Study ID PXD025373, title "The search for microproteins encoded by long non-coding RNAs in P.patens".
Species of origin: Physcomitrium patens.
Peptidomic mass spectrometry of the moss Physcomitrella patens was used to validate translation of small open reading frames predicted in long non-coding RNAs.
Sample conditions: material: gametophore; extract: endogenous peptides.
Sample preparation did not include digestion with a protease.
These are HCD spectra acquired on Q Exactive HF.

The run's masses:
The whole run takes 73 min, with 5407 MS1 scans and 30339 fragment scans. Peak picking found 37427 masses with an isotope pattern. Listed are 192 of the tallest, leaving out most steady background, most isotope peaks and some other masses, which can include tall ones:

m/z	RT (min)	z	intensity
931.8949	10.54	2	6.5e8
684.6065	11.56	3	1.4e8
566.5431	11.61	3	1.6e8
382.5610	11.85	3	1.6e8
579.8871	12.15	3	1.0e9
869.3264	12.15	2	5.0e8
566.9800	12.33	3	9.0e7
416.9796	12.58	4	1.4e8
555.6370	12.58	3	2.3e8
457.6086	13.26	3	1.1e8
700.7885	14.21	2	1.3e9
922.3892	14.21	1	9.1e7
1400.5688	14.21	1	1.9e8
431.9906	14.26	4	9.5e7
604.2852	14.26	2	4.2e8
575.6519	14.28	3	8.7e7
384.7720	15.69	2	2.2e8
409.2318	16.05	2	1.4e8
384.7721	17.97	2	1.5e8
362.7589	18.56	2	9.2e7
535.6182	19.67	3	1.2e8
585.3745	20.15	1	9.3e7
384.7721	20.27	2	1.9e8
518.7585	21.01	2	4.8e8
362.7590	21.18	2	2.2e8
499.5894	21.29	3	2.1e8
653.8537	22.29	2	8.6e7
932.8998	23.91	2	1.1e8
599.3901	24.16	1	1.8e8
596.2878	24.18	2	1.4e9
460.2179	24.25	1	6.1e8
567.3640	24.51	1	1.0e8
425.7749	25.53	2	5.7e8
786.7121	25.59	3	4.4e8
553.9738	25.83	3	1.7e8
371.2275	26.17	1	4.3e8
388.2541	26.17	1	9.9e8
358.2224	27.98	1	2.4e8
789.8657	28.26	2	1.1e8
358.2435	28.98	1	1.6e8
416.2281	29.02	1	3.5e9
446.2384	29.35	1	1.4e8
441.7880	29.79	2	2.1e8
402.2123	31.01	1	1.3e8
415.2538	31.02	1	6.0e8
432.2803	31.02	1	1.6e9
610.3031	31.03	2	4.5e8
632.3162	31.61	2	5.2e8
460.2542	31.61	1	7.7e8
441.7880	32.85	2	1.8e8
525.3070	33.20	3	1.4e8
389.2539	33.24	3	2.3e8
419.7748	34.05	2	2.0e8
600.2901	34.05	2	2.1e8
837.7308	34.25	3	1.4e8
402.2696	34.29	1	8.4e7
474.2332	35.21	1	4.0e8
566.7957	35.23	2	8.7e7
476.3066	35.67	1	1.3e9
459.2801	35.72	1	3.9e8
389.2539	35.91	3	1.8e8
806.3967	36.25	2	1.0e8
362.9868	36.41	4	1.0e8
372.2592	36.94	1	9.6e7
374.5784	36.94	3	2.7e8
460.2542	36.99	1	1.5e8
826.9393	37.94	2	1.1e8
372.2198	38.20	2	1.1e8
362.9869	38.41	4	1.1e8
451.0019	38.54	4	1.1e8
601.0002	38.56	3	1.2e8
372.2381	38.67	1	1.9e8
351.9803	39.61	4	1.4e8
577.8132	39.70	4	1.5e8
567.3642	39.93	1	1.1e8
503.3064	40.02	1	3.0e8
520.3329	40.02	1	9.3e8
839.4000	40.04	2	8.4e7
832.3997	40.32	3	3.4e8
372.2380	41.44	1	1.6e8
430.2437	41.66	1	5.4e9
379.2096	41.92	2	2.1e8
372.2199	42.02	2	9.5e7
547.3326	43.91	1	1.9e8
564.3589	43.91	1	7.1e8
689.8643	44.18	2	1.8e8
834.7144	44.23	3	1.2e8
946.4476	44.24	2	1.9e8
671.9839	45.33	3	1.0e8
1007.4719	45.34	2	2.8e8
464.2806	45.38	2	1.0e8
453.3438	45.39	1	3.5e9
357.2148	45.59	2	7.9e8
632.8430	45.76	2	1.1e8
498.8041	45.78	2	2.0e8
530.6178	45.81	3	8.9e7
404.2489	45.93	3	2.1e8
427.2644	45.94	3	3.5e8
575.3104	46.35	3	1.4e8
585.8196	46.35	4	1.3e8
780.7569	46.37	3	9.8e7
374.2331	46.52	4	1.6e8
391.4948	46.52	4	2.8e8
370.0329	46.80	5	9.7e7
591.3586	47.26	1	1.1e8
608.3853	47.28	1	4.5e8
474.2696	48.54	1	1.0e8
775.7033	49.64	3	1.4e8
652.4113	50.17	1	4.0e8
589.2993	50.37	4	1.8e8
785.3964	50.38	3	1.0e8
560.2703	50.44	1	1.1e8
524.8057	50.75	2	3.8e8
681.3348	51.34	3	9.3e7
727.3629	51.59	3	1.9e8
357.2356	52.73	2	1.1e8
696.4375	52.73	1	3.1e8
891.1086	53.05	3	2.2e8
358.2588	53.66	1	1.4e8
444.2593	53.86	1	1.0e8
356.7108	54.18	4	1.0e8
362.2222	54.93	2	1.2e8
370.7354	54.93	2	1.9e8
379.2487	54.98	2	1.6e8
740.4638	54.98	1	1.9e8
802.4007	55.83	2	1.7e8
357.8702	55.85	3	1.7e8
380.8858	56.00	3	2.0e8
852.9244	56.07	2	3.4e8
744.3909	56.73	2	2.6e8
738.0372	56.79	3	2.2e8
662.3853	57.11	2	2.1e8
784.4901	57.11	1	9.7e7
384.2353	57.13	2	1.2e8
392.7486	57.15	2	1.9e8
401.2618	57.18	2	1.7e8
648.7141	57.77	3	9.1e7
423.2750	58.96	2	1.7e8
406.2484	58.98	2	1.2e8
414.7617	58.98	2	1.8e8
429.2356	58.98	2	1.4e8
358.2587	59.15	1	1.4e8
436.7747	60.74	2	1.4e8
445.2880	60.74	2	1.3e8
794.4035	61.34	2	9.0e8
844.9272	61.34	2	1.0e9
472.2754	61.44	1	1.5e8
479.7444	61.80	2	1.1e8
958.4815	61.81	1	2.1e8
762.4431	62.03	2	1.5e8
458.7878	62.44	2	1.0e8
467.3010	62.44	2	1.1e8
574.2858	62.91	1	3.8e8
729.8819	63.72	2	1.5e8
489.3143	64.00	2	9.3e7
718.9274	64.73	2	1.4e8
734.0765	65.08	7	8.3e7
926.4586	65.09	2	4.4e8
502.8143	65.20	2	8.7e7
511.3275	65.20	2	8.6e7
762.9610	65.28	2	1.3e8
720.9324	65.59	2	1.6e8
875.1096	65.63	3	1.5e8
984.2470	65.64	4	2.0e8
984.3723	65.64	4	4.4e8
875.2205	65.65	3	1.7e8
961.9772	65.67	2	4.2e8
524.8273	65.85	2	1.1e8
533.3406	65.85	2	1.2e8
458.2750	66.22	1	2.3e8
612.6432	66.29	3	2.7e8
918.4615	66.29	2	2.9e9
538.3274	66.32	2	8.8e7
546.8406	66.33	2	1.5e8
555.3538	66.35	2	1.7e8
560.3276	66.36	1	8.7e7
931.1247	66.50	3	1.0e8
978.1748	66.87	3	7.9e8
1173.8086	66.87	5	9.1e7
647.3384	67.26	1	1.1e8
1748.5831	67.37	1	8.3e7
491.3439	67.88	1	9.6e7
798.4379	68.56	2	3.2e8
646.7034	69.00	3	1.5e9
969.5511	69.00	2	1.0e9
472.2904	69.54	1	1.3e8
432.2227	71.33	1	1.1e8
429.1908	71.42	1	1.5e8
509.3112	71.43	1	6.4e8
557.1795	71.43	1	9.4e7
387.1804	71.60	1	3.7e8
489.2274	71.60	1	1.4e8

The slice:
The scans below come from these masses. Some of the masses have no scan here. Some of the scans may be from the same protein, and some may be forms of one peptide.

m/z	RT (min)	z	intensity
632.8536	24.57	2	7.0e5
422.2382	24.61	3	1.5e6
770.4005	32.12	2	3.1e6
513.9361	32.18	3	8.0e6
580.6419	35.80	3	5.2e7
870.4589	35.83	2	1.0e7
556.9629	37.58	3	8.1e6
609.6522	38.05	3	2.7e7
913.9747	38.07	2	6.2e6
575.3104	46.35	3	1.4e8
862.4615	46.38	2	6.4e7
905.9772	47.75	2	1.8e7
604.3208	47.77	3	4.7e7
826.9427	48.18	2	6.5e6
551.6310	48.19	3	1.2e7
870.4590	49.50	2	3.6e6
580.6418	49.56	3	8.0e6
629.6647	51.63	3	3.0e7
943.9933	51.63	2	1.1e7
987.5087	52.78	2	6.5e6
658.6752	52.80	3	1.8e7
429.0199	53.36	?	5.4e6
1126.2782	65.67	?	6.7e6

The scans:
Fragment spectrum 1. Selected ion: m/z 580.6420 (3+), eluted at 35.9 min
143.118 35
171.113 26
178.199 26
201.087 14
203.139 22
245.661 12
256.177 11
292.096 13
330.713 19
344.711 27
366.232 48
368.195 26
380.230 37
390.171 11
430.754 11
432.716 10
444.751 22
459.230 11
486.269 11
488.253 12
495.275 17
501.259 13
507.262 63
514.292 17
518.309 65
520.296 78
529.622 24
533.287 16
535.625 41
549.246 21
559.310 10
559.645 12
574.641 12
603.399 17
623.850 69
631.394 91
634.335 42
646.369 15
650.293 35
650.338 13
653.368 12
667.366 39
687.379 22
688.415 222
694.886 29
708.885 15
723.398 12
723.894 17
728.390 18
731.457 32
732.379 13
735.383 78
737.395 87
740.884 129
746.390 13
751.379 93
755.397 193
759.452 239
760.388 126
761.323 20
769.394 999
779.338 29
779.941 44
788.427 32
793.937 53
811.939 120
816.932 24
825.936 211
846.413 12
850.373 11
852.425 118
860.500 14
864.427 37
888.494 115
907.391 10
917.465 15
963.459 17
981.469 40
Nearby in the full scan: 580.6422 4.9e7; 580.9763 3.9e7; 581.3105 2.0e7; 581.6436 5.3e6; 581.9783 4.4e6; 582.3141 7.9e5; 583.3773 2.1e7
Candidates, best first:
1. VRVYLGAETTRSM[+15.9949]GLA (99%)
Protein: Photosystem I iron-sulfur center (psaC, Q6YXQ2)
Explained peaks:
y2: 203.139
y7: 751.379
y8: 852.425
y9: 981.469
b2: 256.177
b4: 518.309
b5: 631.394
b6: 688.415
b6^2: 344.711
b7: 759.452
b7^2: 380.230
b8: 888.494
b8^2: 444.751
b9^2: 495.275
b11^2: 623.850
b12^2: 667.366
b13^2: 740.884
b14^2: 769.394
b15^2: 825.936
y7-64: 687.379
y8-64: 788.427
y9-64: 917.465
y9-18: 963.459
b9-18^2: 486.269
b14-18^2: 760.388
b15-18^2: 816.932
a5: 603.399
a7: 731.457
a8: 860.500
parent-64^3: 559.310
parent-18^3: 574.641
int(LG-28): 143.118
int(LG): 171.113
int(AE): 201.087
int(SM[+15.9949]G): 292.096
parent-64^3 13C: 559.645

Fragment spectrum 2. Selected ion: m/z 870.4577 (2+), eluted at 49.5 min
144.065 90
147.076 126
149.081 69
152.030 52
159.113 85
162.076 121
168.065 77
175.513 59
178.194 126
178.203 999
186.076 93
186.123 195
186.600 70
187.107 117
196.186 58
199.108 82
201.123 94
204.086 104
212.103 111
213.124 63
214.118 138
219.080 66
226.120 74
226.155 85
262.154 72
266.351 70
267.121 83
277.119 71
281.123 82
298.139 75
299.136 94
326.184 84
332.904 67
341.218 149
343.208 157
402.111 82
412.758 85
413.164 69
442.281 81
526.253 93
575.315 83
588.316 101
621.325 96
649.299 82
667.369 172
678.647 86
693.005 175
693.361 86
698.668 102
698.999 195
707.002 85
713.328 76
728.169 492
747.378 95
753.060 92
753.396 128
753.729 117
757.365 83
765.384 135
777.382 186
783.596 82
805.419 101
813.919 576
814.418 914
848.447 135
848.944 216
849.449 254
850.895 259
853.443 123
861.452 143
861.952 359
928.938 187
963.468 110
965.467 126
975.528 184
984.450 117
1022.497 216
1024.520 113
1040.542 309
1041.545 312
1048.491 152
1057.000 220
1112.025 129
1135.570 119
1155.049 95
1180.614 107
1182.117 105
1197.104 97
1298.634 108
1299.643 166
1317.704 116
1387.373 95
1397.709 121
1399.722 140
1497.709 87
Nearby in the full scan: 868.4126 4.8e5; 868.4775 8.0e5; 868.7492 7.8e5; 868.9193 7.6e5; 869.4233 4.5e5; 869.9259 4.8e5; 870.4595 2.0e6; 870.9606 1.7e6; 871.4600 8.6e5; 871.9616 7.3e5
Candidates, best first:
1. SVRVYLGAETTRSMGL (99%)
Protein: Photosystem I iron-sulfur center (psaC, Q6YXQ2)
Explained peaks:
y7: 765.384
y9: 965.467
y10: 1022.497
y11: 1135.570
y12: 1298.634
y13: 1397.709
b2: 187.107
b3: 343.208
b4: 442.281
b9: 975.528
b12^2: 667.369
y7-18: 747.378
b3-17: 326.184
b5-17: 588.316
a2: 159.113
parent-18^2: 861.452
parent-17^2: 861.952
y12 13C: 1299.643

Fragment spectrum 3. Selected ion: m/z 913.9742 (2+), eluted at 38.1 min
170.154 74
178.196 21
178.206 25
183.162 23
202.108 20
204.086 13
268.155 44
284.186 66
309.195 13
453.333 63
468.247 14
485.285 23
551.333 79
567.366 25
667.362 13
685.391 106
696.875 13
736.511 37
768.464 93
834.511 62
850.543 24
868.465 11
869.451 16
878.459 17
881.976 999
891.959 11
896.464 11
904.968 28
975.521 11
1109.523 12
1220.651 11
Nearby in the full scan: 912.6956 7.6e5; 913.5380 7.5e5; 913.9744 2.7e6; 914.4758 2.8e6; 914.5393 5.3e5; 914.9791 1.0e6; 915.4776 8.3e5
Against scan 1, this peptide measures about 87.03 Da heavier. Moved by the same mass, divided by the ion's charge: scan 1's b8 to 975.521 (b9 here), b11^2 to 667.362 (b12^2 here), b15^2 to 869.451 (b16^2 here).
Candidates, best first:
1. SVRVYLGAETTRSM[+15.9949]GLA (90%)
Protein: Photosystem I iron-sulfur center (psaC, Q6YXQ2)
Explained peaks:
y11: 1109.523
b9: 975.521
b12^2: 667.362
b16^2: 869.451
parent-64^2: 881.976
parent-18^2: 904.968

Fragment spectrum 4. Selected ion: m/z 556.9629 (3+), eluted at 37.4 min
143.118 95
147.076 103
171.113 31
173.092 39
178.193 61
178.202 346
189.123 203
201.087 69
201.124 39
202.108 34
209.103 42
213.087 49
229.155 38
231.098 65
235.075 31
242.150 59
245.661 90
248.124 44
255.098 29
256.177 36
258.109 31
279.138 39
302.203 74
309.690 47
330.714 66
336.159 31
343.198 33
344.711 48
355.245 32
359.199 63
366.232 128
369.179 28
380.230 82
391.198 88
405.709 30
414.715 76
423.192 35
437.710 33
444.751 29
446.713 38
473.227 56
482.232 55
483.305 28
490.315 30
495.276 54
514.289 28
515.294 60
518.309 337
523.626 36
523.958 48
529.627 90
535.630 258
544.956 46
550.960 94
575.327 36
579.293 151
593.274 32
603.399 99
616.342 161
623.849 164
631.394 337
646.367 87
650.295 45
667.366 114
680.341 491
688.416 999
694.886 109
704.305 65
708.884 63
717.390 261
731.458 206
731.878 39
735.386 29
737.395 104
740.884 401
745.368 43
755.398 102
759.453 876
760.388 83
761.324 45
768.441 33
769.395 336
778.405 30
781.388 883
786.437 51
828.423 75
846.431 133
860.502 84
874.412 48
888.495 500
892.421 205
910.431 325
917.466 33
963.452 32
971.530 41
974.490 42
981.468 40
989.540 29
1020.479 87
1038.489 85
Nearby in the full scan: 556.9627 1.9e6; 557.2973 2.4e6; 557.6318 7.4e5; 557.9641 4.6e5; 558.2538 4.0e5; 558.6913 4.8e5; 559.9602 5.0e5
Relative to scan 1, this peptide measures about 71.04 Da lighter. Shared peaks include that scan's b7^2, b8, b8^2, b9^2, b11^2, b12^2, b13^2 and b14^2. Moved by the same mass: that scan's y7 to 680.341 (y6 here), y8 to 781.388 (y7 here), y9 to 910.431 (y8 here).
Candidates, best first:
1. VRVYLGAETTRSM[+15.9949]GL (99%)
Protein: Photosystem I iron-sulfur center (psaC, Q6YXQ2)
Explained peaks:
y2: 189.123
y3: 336.159
y4: 423.192
y5: 579.293
y6: 680.341
y7: 781.388
y7^2: 391.198
y8: 910.431
y9: 981.468
y10: 1038.489
b2: 256.177
b3: 355.245
b4: 518.309
b5: 631.394
b6: 688.416
b6^2: 344.711
b7: 759.453
b7^2: 380.230
b8: 888.495
b8^2: 444.751
b9: 989.540
b9^2: 495.276
b11^2: 623.849
b12^2: 667.366
b13^2: 740.884
b14^2: 769.395
y2-18: 171.113
y5-64: 515.294
y6-64: 616.342
y7-64: 717.390
y7-64^2: 359.199
y8-64: 846.431
y8-18: 892.421
y8-18^2: 446.713
y9-64: 917.466
y9-18: 963.452
y9-18^2: 482.232
y10-64: 974.490
y10-18: 1020.479
b9-18: 971.530
b13-18^2: 731.878
b14-18^2: 760.388
a4: 490.315
a5: 603.399
a7: 731.458
a8: 860.502
parent-64^3: 535.630
parent-18^3: 550.960
int(AE-28): 173.092
int(AE): 201.087
int(ET-18): 213.087
int(ET): 231.098
int(SM[+15.9949]): 235.075
int(LGA): 242.150
int(GAE): 258.109

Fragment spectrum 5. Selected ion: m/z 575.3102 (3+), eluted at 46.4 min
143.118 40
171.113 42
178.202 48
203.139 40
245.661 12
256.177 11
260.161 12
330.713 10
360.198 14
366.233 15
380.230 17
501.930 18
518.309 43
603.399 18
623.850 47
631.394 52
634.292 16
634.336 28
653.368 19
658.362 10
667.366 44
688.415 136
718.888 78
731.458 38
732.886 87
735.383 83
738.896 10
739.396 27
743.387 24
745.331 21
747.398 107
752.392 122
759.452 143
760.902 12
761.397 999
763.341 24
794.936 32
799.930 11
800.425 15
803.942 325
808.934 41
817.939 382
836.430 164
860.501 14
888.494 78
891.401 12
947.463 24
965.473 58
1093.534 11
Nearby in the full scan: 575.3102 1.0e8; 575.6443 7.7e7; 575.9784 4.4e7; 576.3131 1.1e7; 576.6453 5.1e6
Against scan 1, this peptide measures about 16.00 Da lighter. Recurring here: scan 1's b5, b6, b7, b7^2, b8, b11^2, b12^2 and y2. Shifted by that mass, divided by the ion's charge: scan 1's b13^2 to 732.886, b14^2 to 761.397, b15^2 to 817.939, y7 to 735.383, y8 to 836.430.
Candidates, best first:
1. VRVYLGAETTRSMGLA (99%)
Protein: Photosystem I iron-sulfur center (psaC, Q6YXQ2)
Explained peaks:
y2: 203.139
y3: 260.161
y6: 634.336
y7: 735.383
y8: 836.430
y9: 965.473
y11: 1093.534
b2: 256.177
b4: 518.309
b5: 631.394
b6: 688.415
b7: 759.452
b7^2: 380.230
b8: 888.494
b11^2: 623.850
b12^2: 667.366
b13^2: 732.886
b14^2: 761.397
b15^2: 817.939
y9-18: 947.463
b12-18^2: 658.362
b14-18^2: 752.392
b15-18^2: 808.934
a5: 603.399
a7: 731.458
a8: 860.501
int(LG-28): 143.118
int(LG): 171.113

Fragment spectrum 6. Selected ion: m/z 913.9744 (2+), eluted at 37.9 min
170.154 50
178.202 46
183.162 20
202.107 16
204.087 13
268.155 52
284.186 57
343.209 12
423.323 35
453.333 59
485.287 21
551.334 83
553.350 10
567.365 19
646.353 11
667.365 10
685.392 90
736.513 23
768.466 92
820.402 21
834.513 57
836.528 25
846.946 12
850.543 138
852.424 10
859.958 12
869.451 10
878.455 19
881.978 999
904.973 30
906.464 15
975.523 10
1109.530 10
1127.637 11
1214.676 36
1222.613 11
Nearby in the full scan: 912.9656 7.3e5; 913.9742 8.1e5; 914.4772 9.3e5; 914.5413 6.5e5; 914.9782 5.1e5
The same precursor as scan 3 and at about the same time. Shared peaks include scan 3's b9, b12^2, b16^2 and y11.
Candidates, best first:
1. SVRVYLGAETTRSM[+15.9949]GLA (90%)
Protein: Photosystem I iron-sulfur center (psaC, Q6YXQ2)
Explained peaks:
y8: 852.424
y11: 1109.530
y12: 1222.613
b3: 343.209
b9: 975.523
b12^2: 667.365
b16^2: 869.451
parent-64^2: 881.978
parent-18^2: 904.973

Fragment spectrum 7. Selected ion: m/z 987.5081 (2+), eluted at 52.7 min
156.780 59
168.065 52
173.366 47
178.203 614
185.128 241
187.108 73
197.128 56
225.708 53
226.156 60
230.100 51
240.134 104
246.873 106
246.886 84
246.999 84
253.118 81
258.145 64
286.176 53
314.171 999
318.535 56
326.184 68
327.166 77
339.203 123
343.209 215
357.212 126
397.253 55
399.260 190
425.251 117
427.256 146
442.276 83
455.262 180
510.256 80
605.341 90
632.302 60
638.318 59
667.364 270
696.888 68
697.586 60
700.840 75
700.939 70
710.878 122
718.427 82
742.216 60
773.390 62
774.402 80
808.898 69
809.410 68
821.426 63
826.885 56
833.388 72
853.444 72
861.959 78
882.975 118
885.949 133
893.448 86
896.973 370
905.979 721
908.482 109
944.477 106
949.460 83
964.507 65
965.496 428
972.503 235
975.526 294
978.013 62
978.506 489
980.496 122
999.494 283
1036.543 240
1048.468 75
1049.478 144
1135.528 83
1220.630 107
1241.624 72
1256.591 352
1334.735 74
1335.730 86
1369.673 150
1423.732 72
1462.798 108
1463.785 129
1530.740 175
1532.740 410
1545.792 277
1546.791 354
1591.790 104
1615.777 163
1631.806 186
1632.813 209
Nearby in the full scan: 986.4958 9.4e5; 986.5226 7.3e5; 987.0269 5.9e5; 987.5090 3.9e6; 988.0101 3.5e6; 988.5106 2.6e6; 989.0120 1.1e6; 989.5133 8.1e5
Against scan 2, this peptide measures about 234.10 Da heavier. Recurring here: scan 2's b2, b3, b4, b9 and b12^2. Shifted by that mass: that scan's y7 to 999.494 (y9 here), y10 to 1256.591 (y12 here), y11 to 1369.673 (y13 here), y12 to 1532.740 (y14 here), y13 to 1631.806 (y15 here).
Candidates, best first:
1. SVRVYLGAETTRSMGLAY (99%)
Protein: Photosystem I iron-sulfur center (psaC, Q6YXQ2)
Explained peaks:
y2: 253.118
y9: 999.494
y12: 1256.591
y13: 1369.673
y14: 1532.740
y15: 1631.806
b2: 187.108
b3: 343.209
b4: 442.276
b5: 605.341
b6: 718.427
b9: 975.526
b12^2: 667.364
b13^2: 710.878
b17^2: 896.973
y16-17^2: 885.949
b3-17: 326.184
b4-17: 425.251
b15-17: 1591.790
parent-18^2: 978.506
y15 13C: 1632.813
Probably co-isolated: IAEIPTQKPAADVQFGSLS/2 at m/z 986.52, with b2 185.128, b3 314.171, b4 427.256, y5 510.256, y6 638.318, b13 1334.735, b14 1462.798, y15 1545.792

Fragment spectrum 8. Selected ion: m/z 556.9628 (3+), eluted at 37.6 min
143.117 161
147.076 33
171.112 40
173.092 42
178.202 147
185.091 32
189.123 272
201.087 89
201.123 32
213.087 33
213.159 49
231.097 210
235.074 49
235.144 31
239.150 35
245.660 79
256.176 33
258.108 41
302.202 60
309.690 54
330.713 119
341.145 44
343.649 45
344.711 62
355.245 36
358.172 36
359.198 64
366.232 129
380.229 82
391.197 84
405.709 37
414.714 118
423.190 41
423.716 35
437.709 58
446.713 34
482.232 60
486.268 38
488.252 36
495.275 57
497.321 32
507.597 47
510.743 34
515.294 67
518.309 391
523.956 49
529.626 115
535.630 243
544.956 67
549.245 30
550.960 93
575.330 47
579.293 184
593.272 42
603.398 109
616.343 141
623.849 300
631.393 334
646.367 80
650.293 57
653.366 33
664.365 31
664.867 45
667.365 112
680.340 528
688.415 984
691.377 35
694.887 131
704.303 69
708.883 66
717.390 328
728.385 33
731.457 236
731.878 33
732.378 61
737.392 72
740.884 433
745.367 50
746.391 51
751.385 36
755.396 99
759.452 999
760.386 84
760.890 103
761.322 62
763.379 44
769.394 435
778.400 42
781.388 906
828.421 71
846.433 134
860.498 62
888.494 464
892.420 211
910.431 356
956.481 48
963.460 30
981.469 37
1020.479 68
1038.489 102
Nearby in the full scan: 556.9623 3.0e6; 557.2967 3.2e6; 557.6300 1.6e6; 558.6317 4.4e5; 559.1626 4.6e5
Same precursor as scan 4 and at about the same time. Recurring here: that scan's y4, y5, y6, y7, y7^2, y8, y9 and y10.
Candidates, best first:
1. VRVYLGAETTRSM[+15.9949]GL (99%)
Protein: Photosystem I iron-sulfur center (psaC, Q6YXQ2)
Explained peaks:
y2: 189.123
y4: 423.190
y5: 579.293
y6: 680.340
y7: 781.388
y7^2: 391.197
y8: 910.431
y9: 981.469
y10: 1038.489
b2: 256.176
b3: 355.245
b4: 518.309
b5: 631.393
b6: 688.415
b6^2: 344.711
b7: 759.452
b7^2: 380.229
b8: 888.494
b9^2: 495.275
b11^2: 623.849
b12^2: 667.365
b13^2: 740.884
b14^2: 769.394
y2-18: 171.112
y5-64: 515.294
y6-64: 616.343
y7-64: 717.390
y7-18: 763.379
y7-64^2: 359.198
y8-64: 846.433
y8-18: 892.420
y8-18^2: 446.713
y9-18: 963.460
y9-18^2: 482.232
y10-18: 1020.479
y10-18^2: 510.743
b2-17: 239.150
b9-18^2: 486.268
b13-18^2: 731.878
b14-18^2: 760.386
a5: 603.398
a7: 731.457
a8: 860.498
parent-64^3: 535.630
parent-18^3: 550.960
int(AE-28): 173.092
int(AE): 201.087
int(ET-18): 213.087
int(ET): 231.097
int(SM[+15.9949]): 235.074
int(GAE): 258.108
b14-18^2 13C: 760.890

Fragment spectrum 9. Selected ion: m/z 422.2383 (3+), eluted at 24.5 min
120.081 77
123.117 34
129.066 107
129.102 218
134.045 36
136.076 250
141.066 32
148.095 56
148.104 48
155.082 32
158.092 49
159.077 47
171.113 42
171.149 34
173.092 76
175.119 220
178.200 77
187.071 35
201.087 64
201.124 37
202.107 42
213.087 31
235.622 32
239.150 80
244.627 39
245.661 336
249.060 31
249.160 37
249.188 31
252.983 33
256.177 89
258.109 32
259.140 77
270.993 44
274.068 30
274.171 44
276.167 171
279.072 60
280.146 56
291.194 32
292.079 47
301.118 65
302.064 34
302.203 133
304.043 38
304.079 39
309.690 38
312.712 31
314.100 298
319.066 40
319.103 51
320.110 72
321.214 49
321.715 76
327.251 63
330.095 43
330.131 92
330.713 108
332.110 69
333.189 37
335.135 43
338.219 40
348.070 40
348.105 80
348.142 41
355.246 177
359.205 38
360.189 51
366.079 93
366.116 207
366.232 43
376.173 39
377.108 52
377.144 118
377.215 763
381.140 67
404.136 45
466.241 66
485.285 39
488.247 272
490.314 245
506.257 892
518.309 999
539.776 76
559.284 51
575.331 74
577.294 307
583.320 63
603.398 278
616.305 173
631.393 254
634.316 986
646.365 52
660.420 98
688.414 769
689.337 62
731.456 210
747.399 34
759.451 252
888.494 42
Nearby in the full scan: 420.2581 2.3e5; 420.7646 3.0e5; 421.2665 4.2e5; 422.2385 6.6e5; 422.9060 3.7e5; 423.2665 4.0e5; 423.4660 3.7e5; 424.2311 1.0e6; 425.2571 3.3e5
Against scan 5, the neutral mass is about 459.22 Da lighter. Recurring here: scan 5's b2, b4, b5, b6, b7 and b8. Shifted by that mass: that scan's y6 to 175.119 (y1 here), y7 to 276.167 (y2 here), y8 to 377.215 (y3 here), y9 to 506.257 (y4 here), y11 to 634.316 (y6 here).
Candidates, best first:
1. VRVYLGAETTR (99%)
Protein: Photosystem I iron-sulfur center (psaC, Q6YXQ2)
Explained peaks:
y1: 175.119
y2: 276.167
y3: 377.215
y4: 506.257
y5: 577.294
y6: 634.316
y7: 747.399
y10^2: 583.320
b2: 256.177
b3: 355.246
b4: 518.309
b5: 631.393
b6: 688.414
b7: 759.451
b8: 888.494
y1-17: 158.092
y2-17: 259.140
y3-18: 359.205
y3-17: 360.189
y4-18: 488.247
y4-18^2: 244.627
y5-18: 559.284
y5-18^2: 280.146
y6-18: 616.305
b2-17: 239.150
b2-17^2: 120.081
b3-17: 338.219
a3: 327.251
a4: 490.314
a5: 603.398
a6: 660.420
a7: 731.456
int(GA): 129.066
int(LG): 171.113
int(AE-28): 173.092
int(AE): 201.087
int(GAE): 258.109
Y immonium: 136.076

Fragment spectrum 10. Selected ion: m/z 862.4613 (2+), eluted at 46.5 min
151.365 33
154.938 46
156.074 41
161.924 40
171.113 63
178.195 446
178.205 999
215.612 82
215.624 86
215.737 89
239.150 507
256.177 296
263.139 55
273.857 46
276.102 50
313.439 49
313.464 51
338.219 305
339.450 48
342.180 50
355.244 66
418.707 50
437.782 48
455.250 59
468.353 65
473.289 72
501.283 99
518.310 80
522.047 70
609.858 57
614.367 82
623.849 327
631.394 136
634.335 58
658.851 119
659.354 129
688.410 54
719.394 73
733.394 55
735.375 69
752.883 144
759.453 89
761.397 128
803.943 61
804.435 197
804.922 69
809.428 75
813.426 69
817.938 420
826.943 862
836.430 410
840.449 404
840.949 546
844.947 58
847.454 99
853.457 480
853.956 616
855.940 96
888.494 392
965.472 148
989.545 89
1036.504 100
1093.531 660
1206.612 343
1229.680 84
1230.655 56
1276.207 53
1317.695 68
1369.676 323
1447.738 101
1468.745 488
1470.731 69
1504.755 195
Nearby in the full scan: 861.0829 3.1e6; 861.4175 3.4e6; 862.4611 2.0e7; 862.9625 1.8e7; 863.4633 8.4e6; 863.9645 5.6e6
Same neutral mass as scan 5, at another charge and at about the same time. The peaks in common include that scan's b11^2, b14^2, b15^2, y6, y7, y8, y9 and y11.
Candidates, best first:
1. VRVYLGAETTRSMGLA (99%)
Protein: Photosystem I iron-sulfur center (psaC, Q6YXQ2)
Explained peaks:
y6: 634.335
y7: 735.375
y8: 836.430
y9: 965.472
y10: 1036.504
y11: 1093.531
y12: 1206.612
y13: 1369.676
y14: 1468.745
b2: 256.177
b3: 355.244
b4: 518.310
b5: 631.394
b6: 688.410
b7: 759.453
b8: 888.494
b9: 989.545
b11^2: 623.849
b14^2: 761.397
b15^2: 817.938
b2-17: 239.150
b3-17: 338.219
b4-17: 501.283
b5-17: 614.367
b12-17^2: 658.851
b13-17: 1447.738
b14-17: 1504.755
b14-17^2: 752.883
b15-17^2: 809.428
parent-18^2: 853.457
parent-17^2: 853.956
int(LG): 171.113
int(VY): 263.139
int(SMG): 276.102
b12-17^2 13C: 659.354

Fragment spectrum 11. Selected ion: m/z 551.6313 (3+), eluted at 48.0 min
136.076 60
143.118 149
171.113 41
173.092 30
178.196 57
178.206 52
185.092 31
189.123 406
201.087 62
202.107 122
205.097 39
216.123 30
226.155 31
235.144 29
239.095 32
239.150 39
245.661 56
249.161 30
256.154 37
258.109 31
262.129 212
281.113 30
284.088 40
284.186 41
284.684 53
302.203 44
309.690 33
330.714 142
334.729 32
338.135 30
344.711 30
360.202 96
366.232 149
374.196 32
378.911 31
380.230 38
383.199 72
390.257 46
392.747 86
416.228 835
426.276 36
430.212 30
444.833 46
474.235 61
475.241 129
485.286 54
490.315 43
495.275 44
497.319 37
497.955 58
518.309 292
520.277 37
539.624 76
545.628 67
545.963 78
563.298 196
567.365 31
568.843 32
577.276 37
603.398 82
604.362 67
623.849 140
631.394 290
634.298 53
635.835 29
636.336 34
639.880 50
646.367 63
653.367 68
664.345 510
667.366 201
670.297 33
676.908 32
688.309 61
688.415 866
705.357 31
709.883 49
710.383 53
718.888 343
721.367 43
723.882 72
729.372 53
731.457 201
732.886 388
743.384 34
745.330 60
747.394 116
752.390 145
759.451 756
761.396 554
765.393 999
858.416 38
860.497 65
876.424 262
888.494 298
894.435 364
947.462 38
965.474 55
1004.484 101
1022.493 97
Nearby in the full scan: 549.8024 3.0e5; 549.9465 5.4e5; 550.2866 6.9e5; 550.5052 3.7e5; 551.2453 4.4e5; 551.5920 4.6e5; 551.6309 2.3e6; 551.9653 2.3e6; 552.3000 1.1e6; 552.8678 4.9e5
Relative to scan 8, this peptide measures about 15.99 Da lighter. The peaks in common include scan 8's b6^2, b7, b7^2, b8, b9^2, b11^2, b12^2 and y2. Shifted by that mass, divided by the ion's charge: that scan's b13^2 to 732.886, b14^2 to 761.396, y5 to 563.298, y6 to 664.345, y7 to 765.393.
Candidates, best first:
1. VRVYLGAETTRSMGL (99%)
Protein: Photosystem I iron-sulfur center (psaC, Q6YXQ2)
Explained peaks:
y2: 189.123
y5: 563.298
y6: 664.345
y7: 765.393
y7^2: 383.199
y8: 894.435
y9: 965.474
y10: 1022.493
b4: 518.309
b5: 631.394
b6: 688.415
b6^2: 344.711
b7: 759.451
b7^2: 380.230
b8: 888.494
b9^2: 495.275
b11^2: 623.849
b12^2: 667.366
b13^2: 732.886
b14^2: 761.396
y2-18: 171.113
y7-18^2: 374.196
y8-18: 876.424
y9-18: 947.462
y9-18^2: 474.235
y10-18: 1004.484
b2-17: 239.150
b13-18^2: 723.882
b14-18^2: 752.390
a4: 490.315
a5: 603.398
a7: 731.457
a8: 860.497
parent-18^3: 545.628
int(AE-28): 173.092
int(AE): 201.087
int(GAE): 258.109
Y immonium: 136.076
parent-18^3 13C: 545.963

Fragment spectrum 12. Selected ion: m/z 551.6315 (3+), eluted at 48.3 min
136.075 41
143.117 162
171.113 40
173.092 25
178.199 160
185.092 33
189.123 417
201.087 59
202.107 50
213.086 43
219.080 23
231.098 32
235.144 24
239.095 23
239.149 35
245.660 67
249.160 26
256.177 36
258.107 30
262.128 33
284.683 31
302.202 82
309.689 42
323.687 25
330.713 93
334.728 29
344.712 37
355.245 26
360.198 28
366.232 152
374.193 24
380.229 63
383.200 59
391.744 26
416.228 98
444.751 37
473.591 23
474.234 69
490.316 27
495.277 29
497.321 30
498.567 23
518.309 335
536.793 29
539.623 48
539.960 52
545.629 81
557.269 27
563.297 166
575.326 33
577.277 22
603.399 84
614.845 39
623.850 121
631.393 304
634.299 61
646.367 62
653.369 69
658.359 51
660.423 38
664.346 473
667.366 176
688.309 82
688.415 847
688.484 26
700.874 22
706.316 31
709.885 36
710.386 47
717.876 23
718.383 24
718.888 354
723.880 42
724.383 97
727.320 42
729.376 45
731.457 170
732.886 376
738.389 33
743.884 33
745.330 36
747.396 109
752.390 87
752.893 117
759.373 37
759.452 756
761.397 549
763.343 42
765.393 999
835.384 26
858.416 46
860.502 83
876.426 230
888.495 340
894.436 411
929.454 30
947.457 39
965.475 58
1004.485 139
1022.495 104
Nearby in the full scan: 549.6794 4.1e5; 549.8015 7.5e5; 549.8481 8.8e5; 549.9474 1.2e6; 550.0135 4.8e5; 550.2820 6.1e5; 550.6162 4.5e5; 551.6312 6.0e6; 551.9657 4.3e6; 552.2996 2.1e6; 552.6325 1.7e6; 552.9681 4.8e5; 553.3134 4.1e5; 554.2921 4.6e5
The same precursor as scan 11 and at about the same time. Recurring here: scan 11's y2, y5, y6, y7, y7^2, y8, y9 and y10.
Candidates, best first:
1. VRVYLGAETTRSMGL (99%)
Protein: Photosystem I iron-sulfur center (psaC, Q6YXQ2)
Explained peaks:
y2: 189.123
y5: 563.297
y6: 664.346
y7: 765.393
y7^2: 383.200
y8: 894.436
y9: 965.475
y10: 1022.495
b2: 256.177
b3: 355.245
b4: 518.309
b5: 631.393
b6: 688.415
b6^2: 344.712
b7: 759.452
b7^2: 380.229
b8: 888.495
b8^2: 444.751
b9^2: 495.277
b11^2: 623.850
b12^2: 667.366
b13^2: 732.886
b14^2: 761.397
y2-18: 171.113
y7-18^2: 374.193
y8-18: 876.426
y9-18: 947.457
y9-18^2: 474.234
y10-18: 1004.485
b2-17: 239.149
b10-18^2: 536.793
b11-18^2: 614.845
b12-18^2: 658.359
b13-18^2: 723.880
b14-18^2: 752.390
a4: 490.316
a5: 603.399
a6: 660.423
a7: 731.457
a8: 860.502
parent-18^3: 545.629
int(AE-28): 173.092
int(AE): 201.087
int(ET-18): 213.086
int(SM): 219.080
int(ET): 231.098
int(GAE): 258.107
Y immonium: 136.075
b14-18^2 13C: 752.893

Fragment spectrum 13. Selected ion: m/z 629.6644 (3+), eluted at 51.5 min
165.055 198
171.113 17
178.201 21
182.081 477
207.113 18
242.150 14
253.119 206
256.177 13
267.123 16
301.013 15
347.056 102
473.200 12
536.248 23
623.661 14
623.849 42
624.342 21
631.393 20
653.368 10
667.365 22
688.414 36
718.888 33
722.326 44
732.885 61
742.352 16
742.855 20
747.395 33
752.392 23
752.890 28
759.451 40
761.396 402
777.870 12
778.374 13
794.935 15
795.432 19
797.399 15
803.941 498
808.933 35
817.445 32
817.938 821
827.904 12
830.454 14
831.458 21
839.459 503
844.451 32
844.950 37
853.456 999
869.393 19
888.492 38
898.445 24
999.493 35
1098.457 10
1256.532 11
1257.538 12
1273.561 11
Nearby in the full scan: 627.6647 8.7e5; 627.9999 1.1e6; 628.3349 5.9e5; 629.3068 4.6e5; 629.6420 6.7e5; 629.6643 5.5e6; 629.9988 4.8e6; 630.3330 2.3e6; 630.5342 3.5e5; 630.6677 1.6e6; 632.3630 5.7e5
Compared with scan 7, the neutral mass is about 87.03 Da lighter. Recurring here: scan 7's y2 and y9. Moved by the same mass, divided by the ion's charge: that scan's b3 to 256.177 (b2 here), b6 to 631.393 (b5 here), b9 to 888.492 (b8 here), b12^2 to 623.849 (b11^2 here), b13^2 to 667.365 (b12^2 here).
Candidates, best first:
1. VRVYLGAETTRSMGLAY (99%)
Protein: Photosystem I iron-sulfur center (psaC, Q6YXQ2)
Explained peaks:
y1: 182.081
y2: 253.119
y7: 797.399
y8: 898.445
y9: 999.493
b2: 256.177
b5: 631.393
b6: 688.414
b7: 759.451
b8: 888.492
b11^2: 623.849
b12^2: 667.365
b13^2: 732.885
b14^2: 761.396
b15^2: 817.938
b16^2: 853.456
b14-18^2: 752.392
b15-18^2: 808.933
b16-18^2: 844.451
b16-17^2: 844.950
parent-18^3: 623.661
int(LG): 171.113
int(LGA): 242.150
b14-18^2 13C: 752.890
Probably co-isolated: RESYWFNDTGKVVAVD/3 at m/z 629.31, with b4 536.248, b5 722.326, b6 869.393, b10 1256.532

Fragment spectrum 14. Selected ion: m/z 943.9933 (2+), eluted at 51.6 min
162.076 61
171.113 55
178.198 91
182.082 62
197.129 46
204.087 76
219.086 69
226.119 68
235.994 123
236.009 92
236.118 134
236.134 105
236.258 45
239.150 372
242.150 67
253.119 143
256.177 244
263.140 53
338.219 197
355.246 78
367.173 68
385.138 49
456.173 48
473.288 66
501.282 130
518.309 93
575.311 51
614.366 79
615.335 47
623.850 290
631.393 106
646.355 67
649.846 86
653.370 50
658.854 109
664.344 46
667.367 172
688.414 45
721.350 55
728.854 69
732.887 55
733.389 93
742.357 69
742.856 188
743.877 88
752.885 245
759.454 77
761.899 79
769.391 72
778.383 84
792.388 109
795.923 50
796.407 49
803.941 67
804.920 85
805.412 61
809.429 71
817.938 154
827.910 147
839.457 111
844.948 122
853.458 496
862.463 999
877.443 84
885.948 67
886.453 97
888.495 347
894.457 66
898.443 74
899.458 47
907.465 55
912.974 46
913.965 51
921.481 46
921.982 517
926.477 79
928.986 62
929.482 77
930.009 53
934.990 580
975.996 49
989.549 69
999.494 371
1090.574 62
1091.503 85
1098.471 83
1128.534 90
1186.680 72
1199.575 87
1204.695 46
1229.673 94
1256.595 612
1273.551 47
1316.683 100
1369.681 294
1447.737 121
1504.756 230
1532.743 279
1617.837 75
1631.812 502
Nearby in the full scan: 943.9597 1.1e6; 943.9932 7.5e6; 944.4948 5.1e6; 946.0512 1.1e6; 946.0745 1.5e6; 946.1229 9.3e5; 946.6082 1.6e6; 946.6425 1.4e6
The same neutral mass as scan 13, at another charge and at about the same time. The peaks in common include scan 13's b12^2, b13^2, b15^2, b16^2, y1, y2, y8 and y9.
Candidates, best first:
1. VRVYLGAETTRSMGLAY (99%)
Protein: Photosystem I iron-sulfur center (psaC, Q6YXQ2)
Explained peaks:
y1: 182.082
y2: 253.119
y8: 898.443
y9: 999.494
y10: 1128.534
y11: 1199.575
y12: 1256.595
y13: 1369.681
y14: 1532.743
y15: 1631.812
y16^2: 894.457
b2: 256.177
b3: 355.246
b4: 518.309
b5: 631.393
b6: 688.414
b7: 759.454
b8: 888.495
b9: 989.549
b11^2: 623.850
b12^2: 667.367
b13^2: 732.887
b15^2: 817.938
b16^2: 853.458
y16-17^2: 885.948
b2-17: 239.150
b3-17: 338.219
b4-17: 501.282
b5-17: 614.366
b11-17: 1229.673
b11-17^2: 615.335
b12-17^2: 658.854
b13-17: 1447.737
b14-17: 1504.756
b14-17^2: 752.885
b15-17: 1617.837
b15-17^2: 809.429
b16-17^2: 844.948
parent-18^2: 934.990
int(LG): 171.113
int(LGA): 242.150
int(VY): 263.140
b13^2 13C: 733.389
y16-17^2 13C: 886.453

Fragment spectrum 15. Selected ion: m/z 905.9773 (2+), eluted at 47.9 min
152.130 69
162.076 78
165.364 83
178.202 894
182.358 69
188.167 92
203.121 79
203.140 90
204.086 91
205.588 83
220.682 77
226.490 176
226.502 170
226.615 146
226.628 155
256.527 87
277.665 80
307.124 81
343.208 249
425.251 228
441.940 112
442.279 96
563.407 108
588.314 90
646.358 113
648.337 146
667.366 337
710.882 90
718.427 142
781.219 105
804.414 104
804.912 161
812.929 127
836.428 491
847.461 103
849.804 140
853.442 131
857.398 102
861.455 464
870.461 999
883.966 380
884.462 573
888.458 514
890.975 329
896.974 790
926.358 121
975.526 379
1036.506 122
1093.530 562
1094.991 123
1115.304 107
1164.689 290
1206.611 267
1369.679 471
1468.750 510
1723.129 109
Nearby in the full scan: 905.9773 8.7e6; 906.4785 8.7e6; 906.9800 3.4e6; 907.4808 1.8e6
Compared with scan 3, this peptide measures about 15.99 Da lighter. Recurring here: that scan's b9 and b12^2. Shifted by that mass, divided by the ion's charge: scan 3's b16^2 to 861.455, y11 to 1093.530.
Candidates, best first:
1. SVRVYLGAETTRSMGLA (99%)
Protein: Photosystem I iron-sulfur center (psaC, Q6YXQ2)
Explained peaks:
y2: 203.140
y8: 836.428
y10: 1036.506
y11: 1093.530
y12: 1206.611
y13: 1369.679
y14: 1468.750
y15^2: 812.929
b3: 343.208
b4: 442.279
b6: 718.427
b9: 975.526
b12^2: 667.366
b13^2: 710.882
b15^2: 804.912
b16^2: 861.455
y15-17^2: 804.414
b4-17: 425.251
b5-17: 588.314
parent-18^2: 896.974

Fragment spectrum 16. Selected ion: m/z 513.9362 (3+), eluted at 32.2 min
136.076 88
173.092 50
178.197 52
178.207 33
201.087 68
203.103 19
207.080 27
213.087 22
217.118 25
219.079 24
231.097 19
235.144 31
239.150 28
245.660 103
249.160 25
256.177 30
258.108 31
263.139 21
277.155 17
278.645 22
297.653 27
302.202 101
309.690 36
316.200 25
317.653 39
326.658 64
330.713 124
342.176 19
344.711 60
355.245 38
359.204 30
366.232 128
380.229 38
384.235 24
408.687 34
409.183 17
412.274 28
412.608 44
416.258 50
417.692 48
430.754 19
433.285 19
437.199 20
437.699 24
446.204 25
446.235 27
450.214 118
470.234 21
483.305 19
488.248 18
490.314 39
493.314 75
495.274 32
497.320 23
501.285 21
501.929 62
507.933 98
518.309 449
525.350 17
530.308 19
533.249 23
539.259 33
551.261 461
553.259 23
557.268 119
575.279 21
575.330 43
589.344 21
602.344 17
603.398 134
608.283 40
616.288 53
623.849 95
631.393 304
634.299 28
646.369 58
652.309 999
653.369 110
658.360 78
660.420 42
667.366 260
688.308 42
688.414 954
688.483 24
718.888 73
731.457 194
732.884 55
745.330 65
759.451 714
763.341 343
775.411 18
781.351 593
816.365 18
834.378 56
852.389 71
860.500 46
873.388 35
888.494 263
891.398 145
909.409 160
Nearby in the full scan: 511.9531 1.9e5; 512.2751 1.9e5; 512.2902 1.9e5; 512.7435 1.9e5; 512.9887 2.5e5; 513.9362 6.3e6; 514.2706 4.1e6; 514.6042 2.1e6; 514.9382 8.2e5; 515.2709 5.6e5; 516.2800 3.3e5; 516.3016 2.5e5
Against scan 11, the neutral mass is about 113.09 Da lighter. Shared peaks include scan 11's b6^2, b7, b7^2, b8, b9^2, b11^2, b12^2 and b13^2. Moved by the same mass, divided by the ion's charge: scan 11's y5 to 450.214 (y4 here), y6 to 551.261 (y5 here), y7 to 652.309 (y6 here), y7^2 to 326.658 (y6^2 here), y8 to 781.351 (y7 here).
Candidates, best first:
1. VRVYLGAETTRSMG (99%)
Protein: Photosystem I iron-sulfur center (psaC, Q6YXQ2)
Explained peaks:
y2: 207.080
y4: 450.214
y5: 551.261
y6: 652.309
y6^2: 326.658
y7: 781.351
y8: 852.389
y9: 909.409
b2: 256.177
b3: 355.245
b4: 518.309
b5: 631.393
b5^2: 316.200
b6: 688.414
b6^2: 344.711
b7: 759.451
b7^2: 380.229
b8: 888.494
b9^2: 495.274
b11^2: 623.849
b12^2: 667.366
b13^2: 732.884
y5-18: 533.249
y6-18: 634.299
y6-18^2: 317.653
y7-18: 763.341
y8-18: 834.378
y8-18^2: 417.692
y9-18: 891.398
y9-18^2: 446.204
b2-17: 239.150
b4-17: 501.285
b12-18^2: 658.360
a4: 490.314
a5: 603.398
a6: 660.420
a7: 731.457
a8: 860.500
parent-18^3: 507.933
int(AE-28): 173.092
int(AE): 201.087
int(TT): 203.103
int(ET-18): 213.087
int(SM): 219.079
int(ET): 231.097
int(VY-28): 235.144
int(YL-28): 249.160
int(GAE): 258.108
int(VY): 263.139
int(YL): 277.155
int(TTR): 359.204
int(TTRS): 446.235
int(ETTR): 488.248
Y immonium: 136.076

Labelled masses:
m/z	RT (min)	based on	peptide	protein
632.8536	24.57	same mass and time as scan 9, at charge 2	VRVYLGAETTR	psaC
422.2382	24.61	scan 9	VRVYLGAETTR	psaC
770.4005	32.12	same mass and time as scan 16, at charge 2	VRVYLGAETTRSMG	psaC
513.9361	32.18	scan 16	VRVYLGAETTRSMG	psaC
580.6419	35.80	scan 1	VRVYLGAETTRSM[+15.9949]GLA	psaC
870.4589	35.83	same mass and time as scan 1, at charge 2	VRVYLGAETTRSM[+15.9949]GLA	psaC
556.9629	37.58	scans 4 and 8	VRVYLGAETTRSM[+15.9949]GL	psaC
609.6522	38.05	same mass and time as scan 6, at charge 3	SVRVYLGAETTRSM[+15.9949]GLA	psaC
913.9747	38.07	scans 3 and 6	SVRVYLGAETTRSM[+15.9949]GLA	psaC
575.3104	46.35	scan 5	VRVYLGAETTRSMGLA	psaC
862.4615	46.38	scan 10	VRVYLGAETTRSMGLA	psaC
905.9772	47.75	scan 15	SVRVYLGAETTRSMGLA	psaC
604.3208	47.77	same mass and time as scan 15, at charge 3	SVRVYLGAETTRSMGLA	psaC
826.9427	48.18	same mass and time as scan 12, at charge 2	VRVYLGAETTRSMGL	psaC
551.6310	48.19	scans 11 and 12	VRVYLGAETTRSMGL	psaC
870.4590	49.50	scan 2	SVRVYLGAETTRSMGL	psaC
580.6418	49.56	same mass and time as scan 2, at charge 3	SVRVYLGAETTRSMGL	psaC
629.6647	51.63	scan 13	VRVYLGAETTRSMGLAY	psaC
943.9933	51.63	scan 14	VRVYLGAETTRSMGLAY	psaC
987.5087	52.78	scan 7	SVRVYLGAETTRSMGLAY	psaC
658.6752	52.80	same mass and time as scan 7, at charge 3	SVRVYLGAETTRSMGLAY	psaC
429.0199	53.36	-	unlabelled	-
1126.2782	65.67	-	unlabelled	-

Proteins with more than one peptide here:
- Scans 1, 2, 3, 4, 5, 6, 7, 8, 9, 10, 11, 12, 13, 14, 15 and 16: 8 peptides of Photosystem I iron-sulfur center (psaC, Q6YXQ2). These scans cover residues 64-81 of its 81 residues.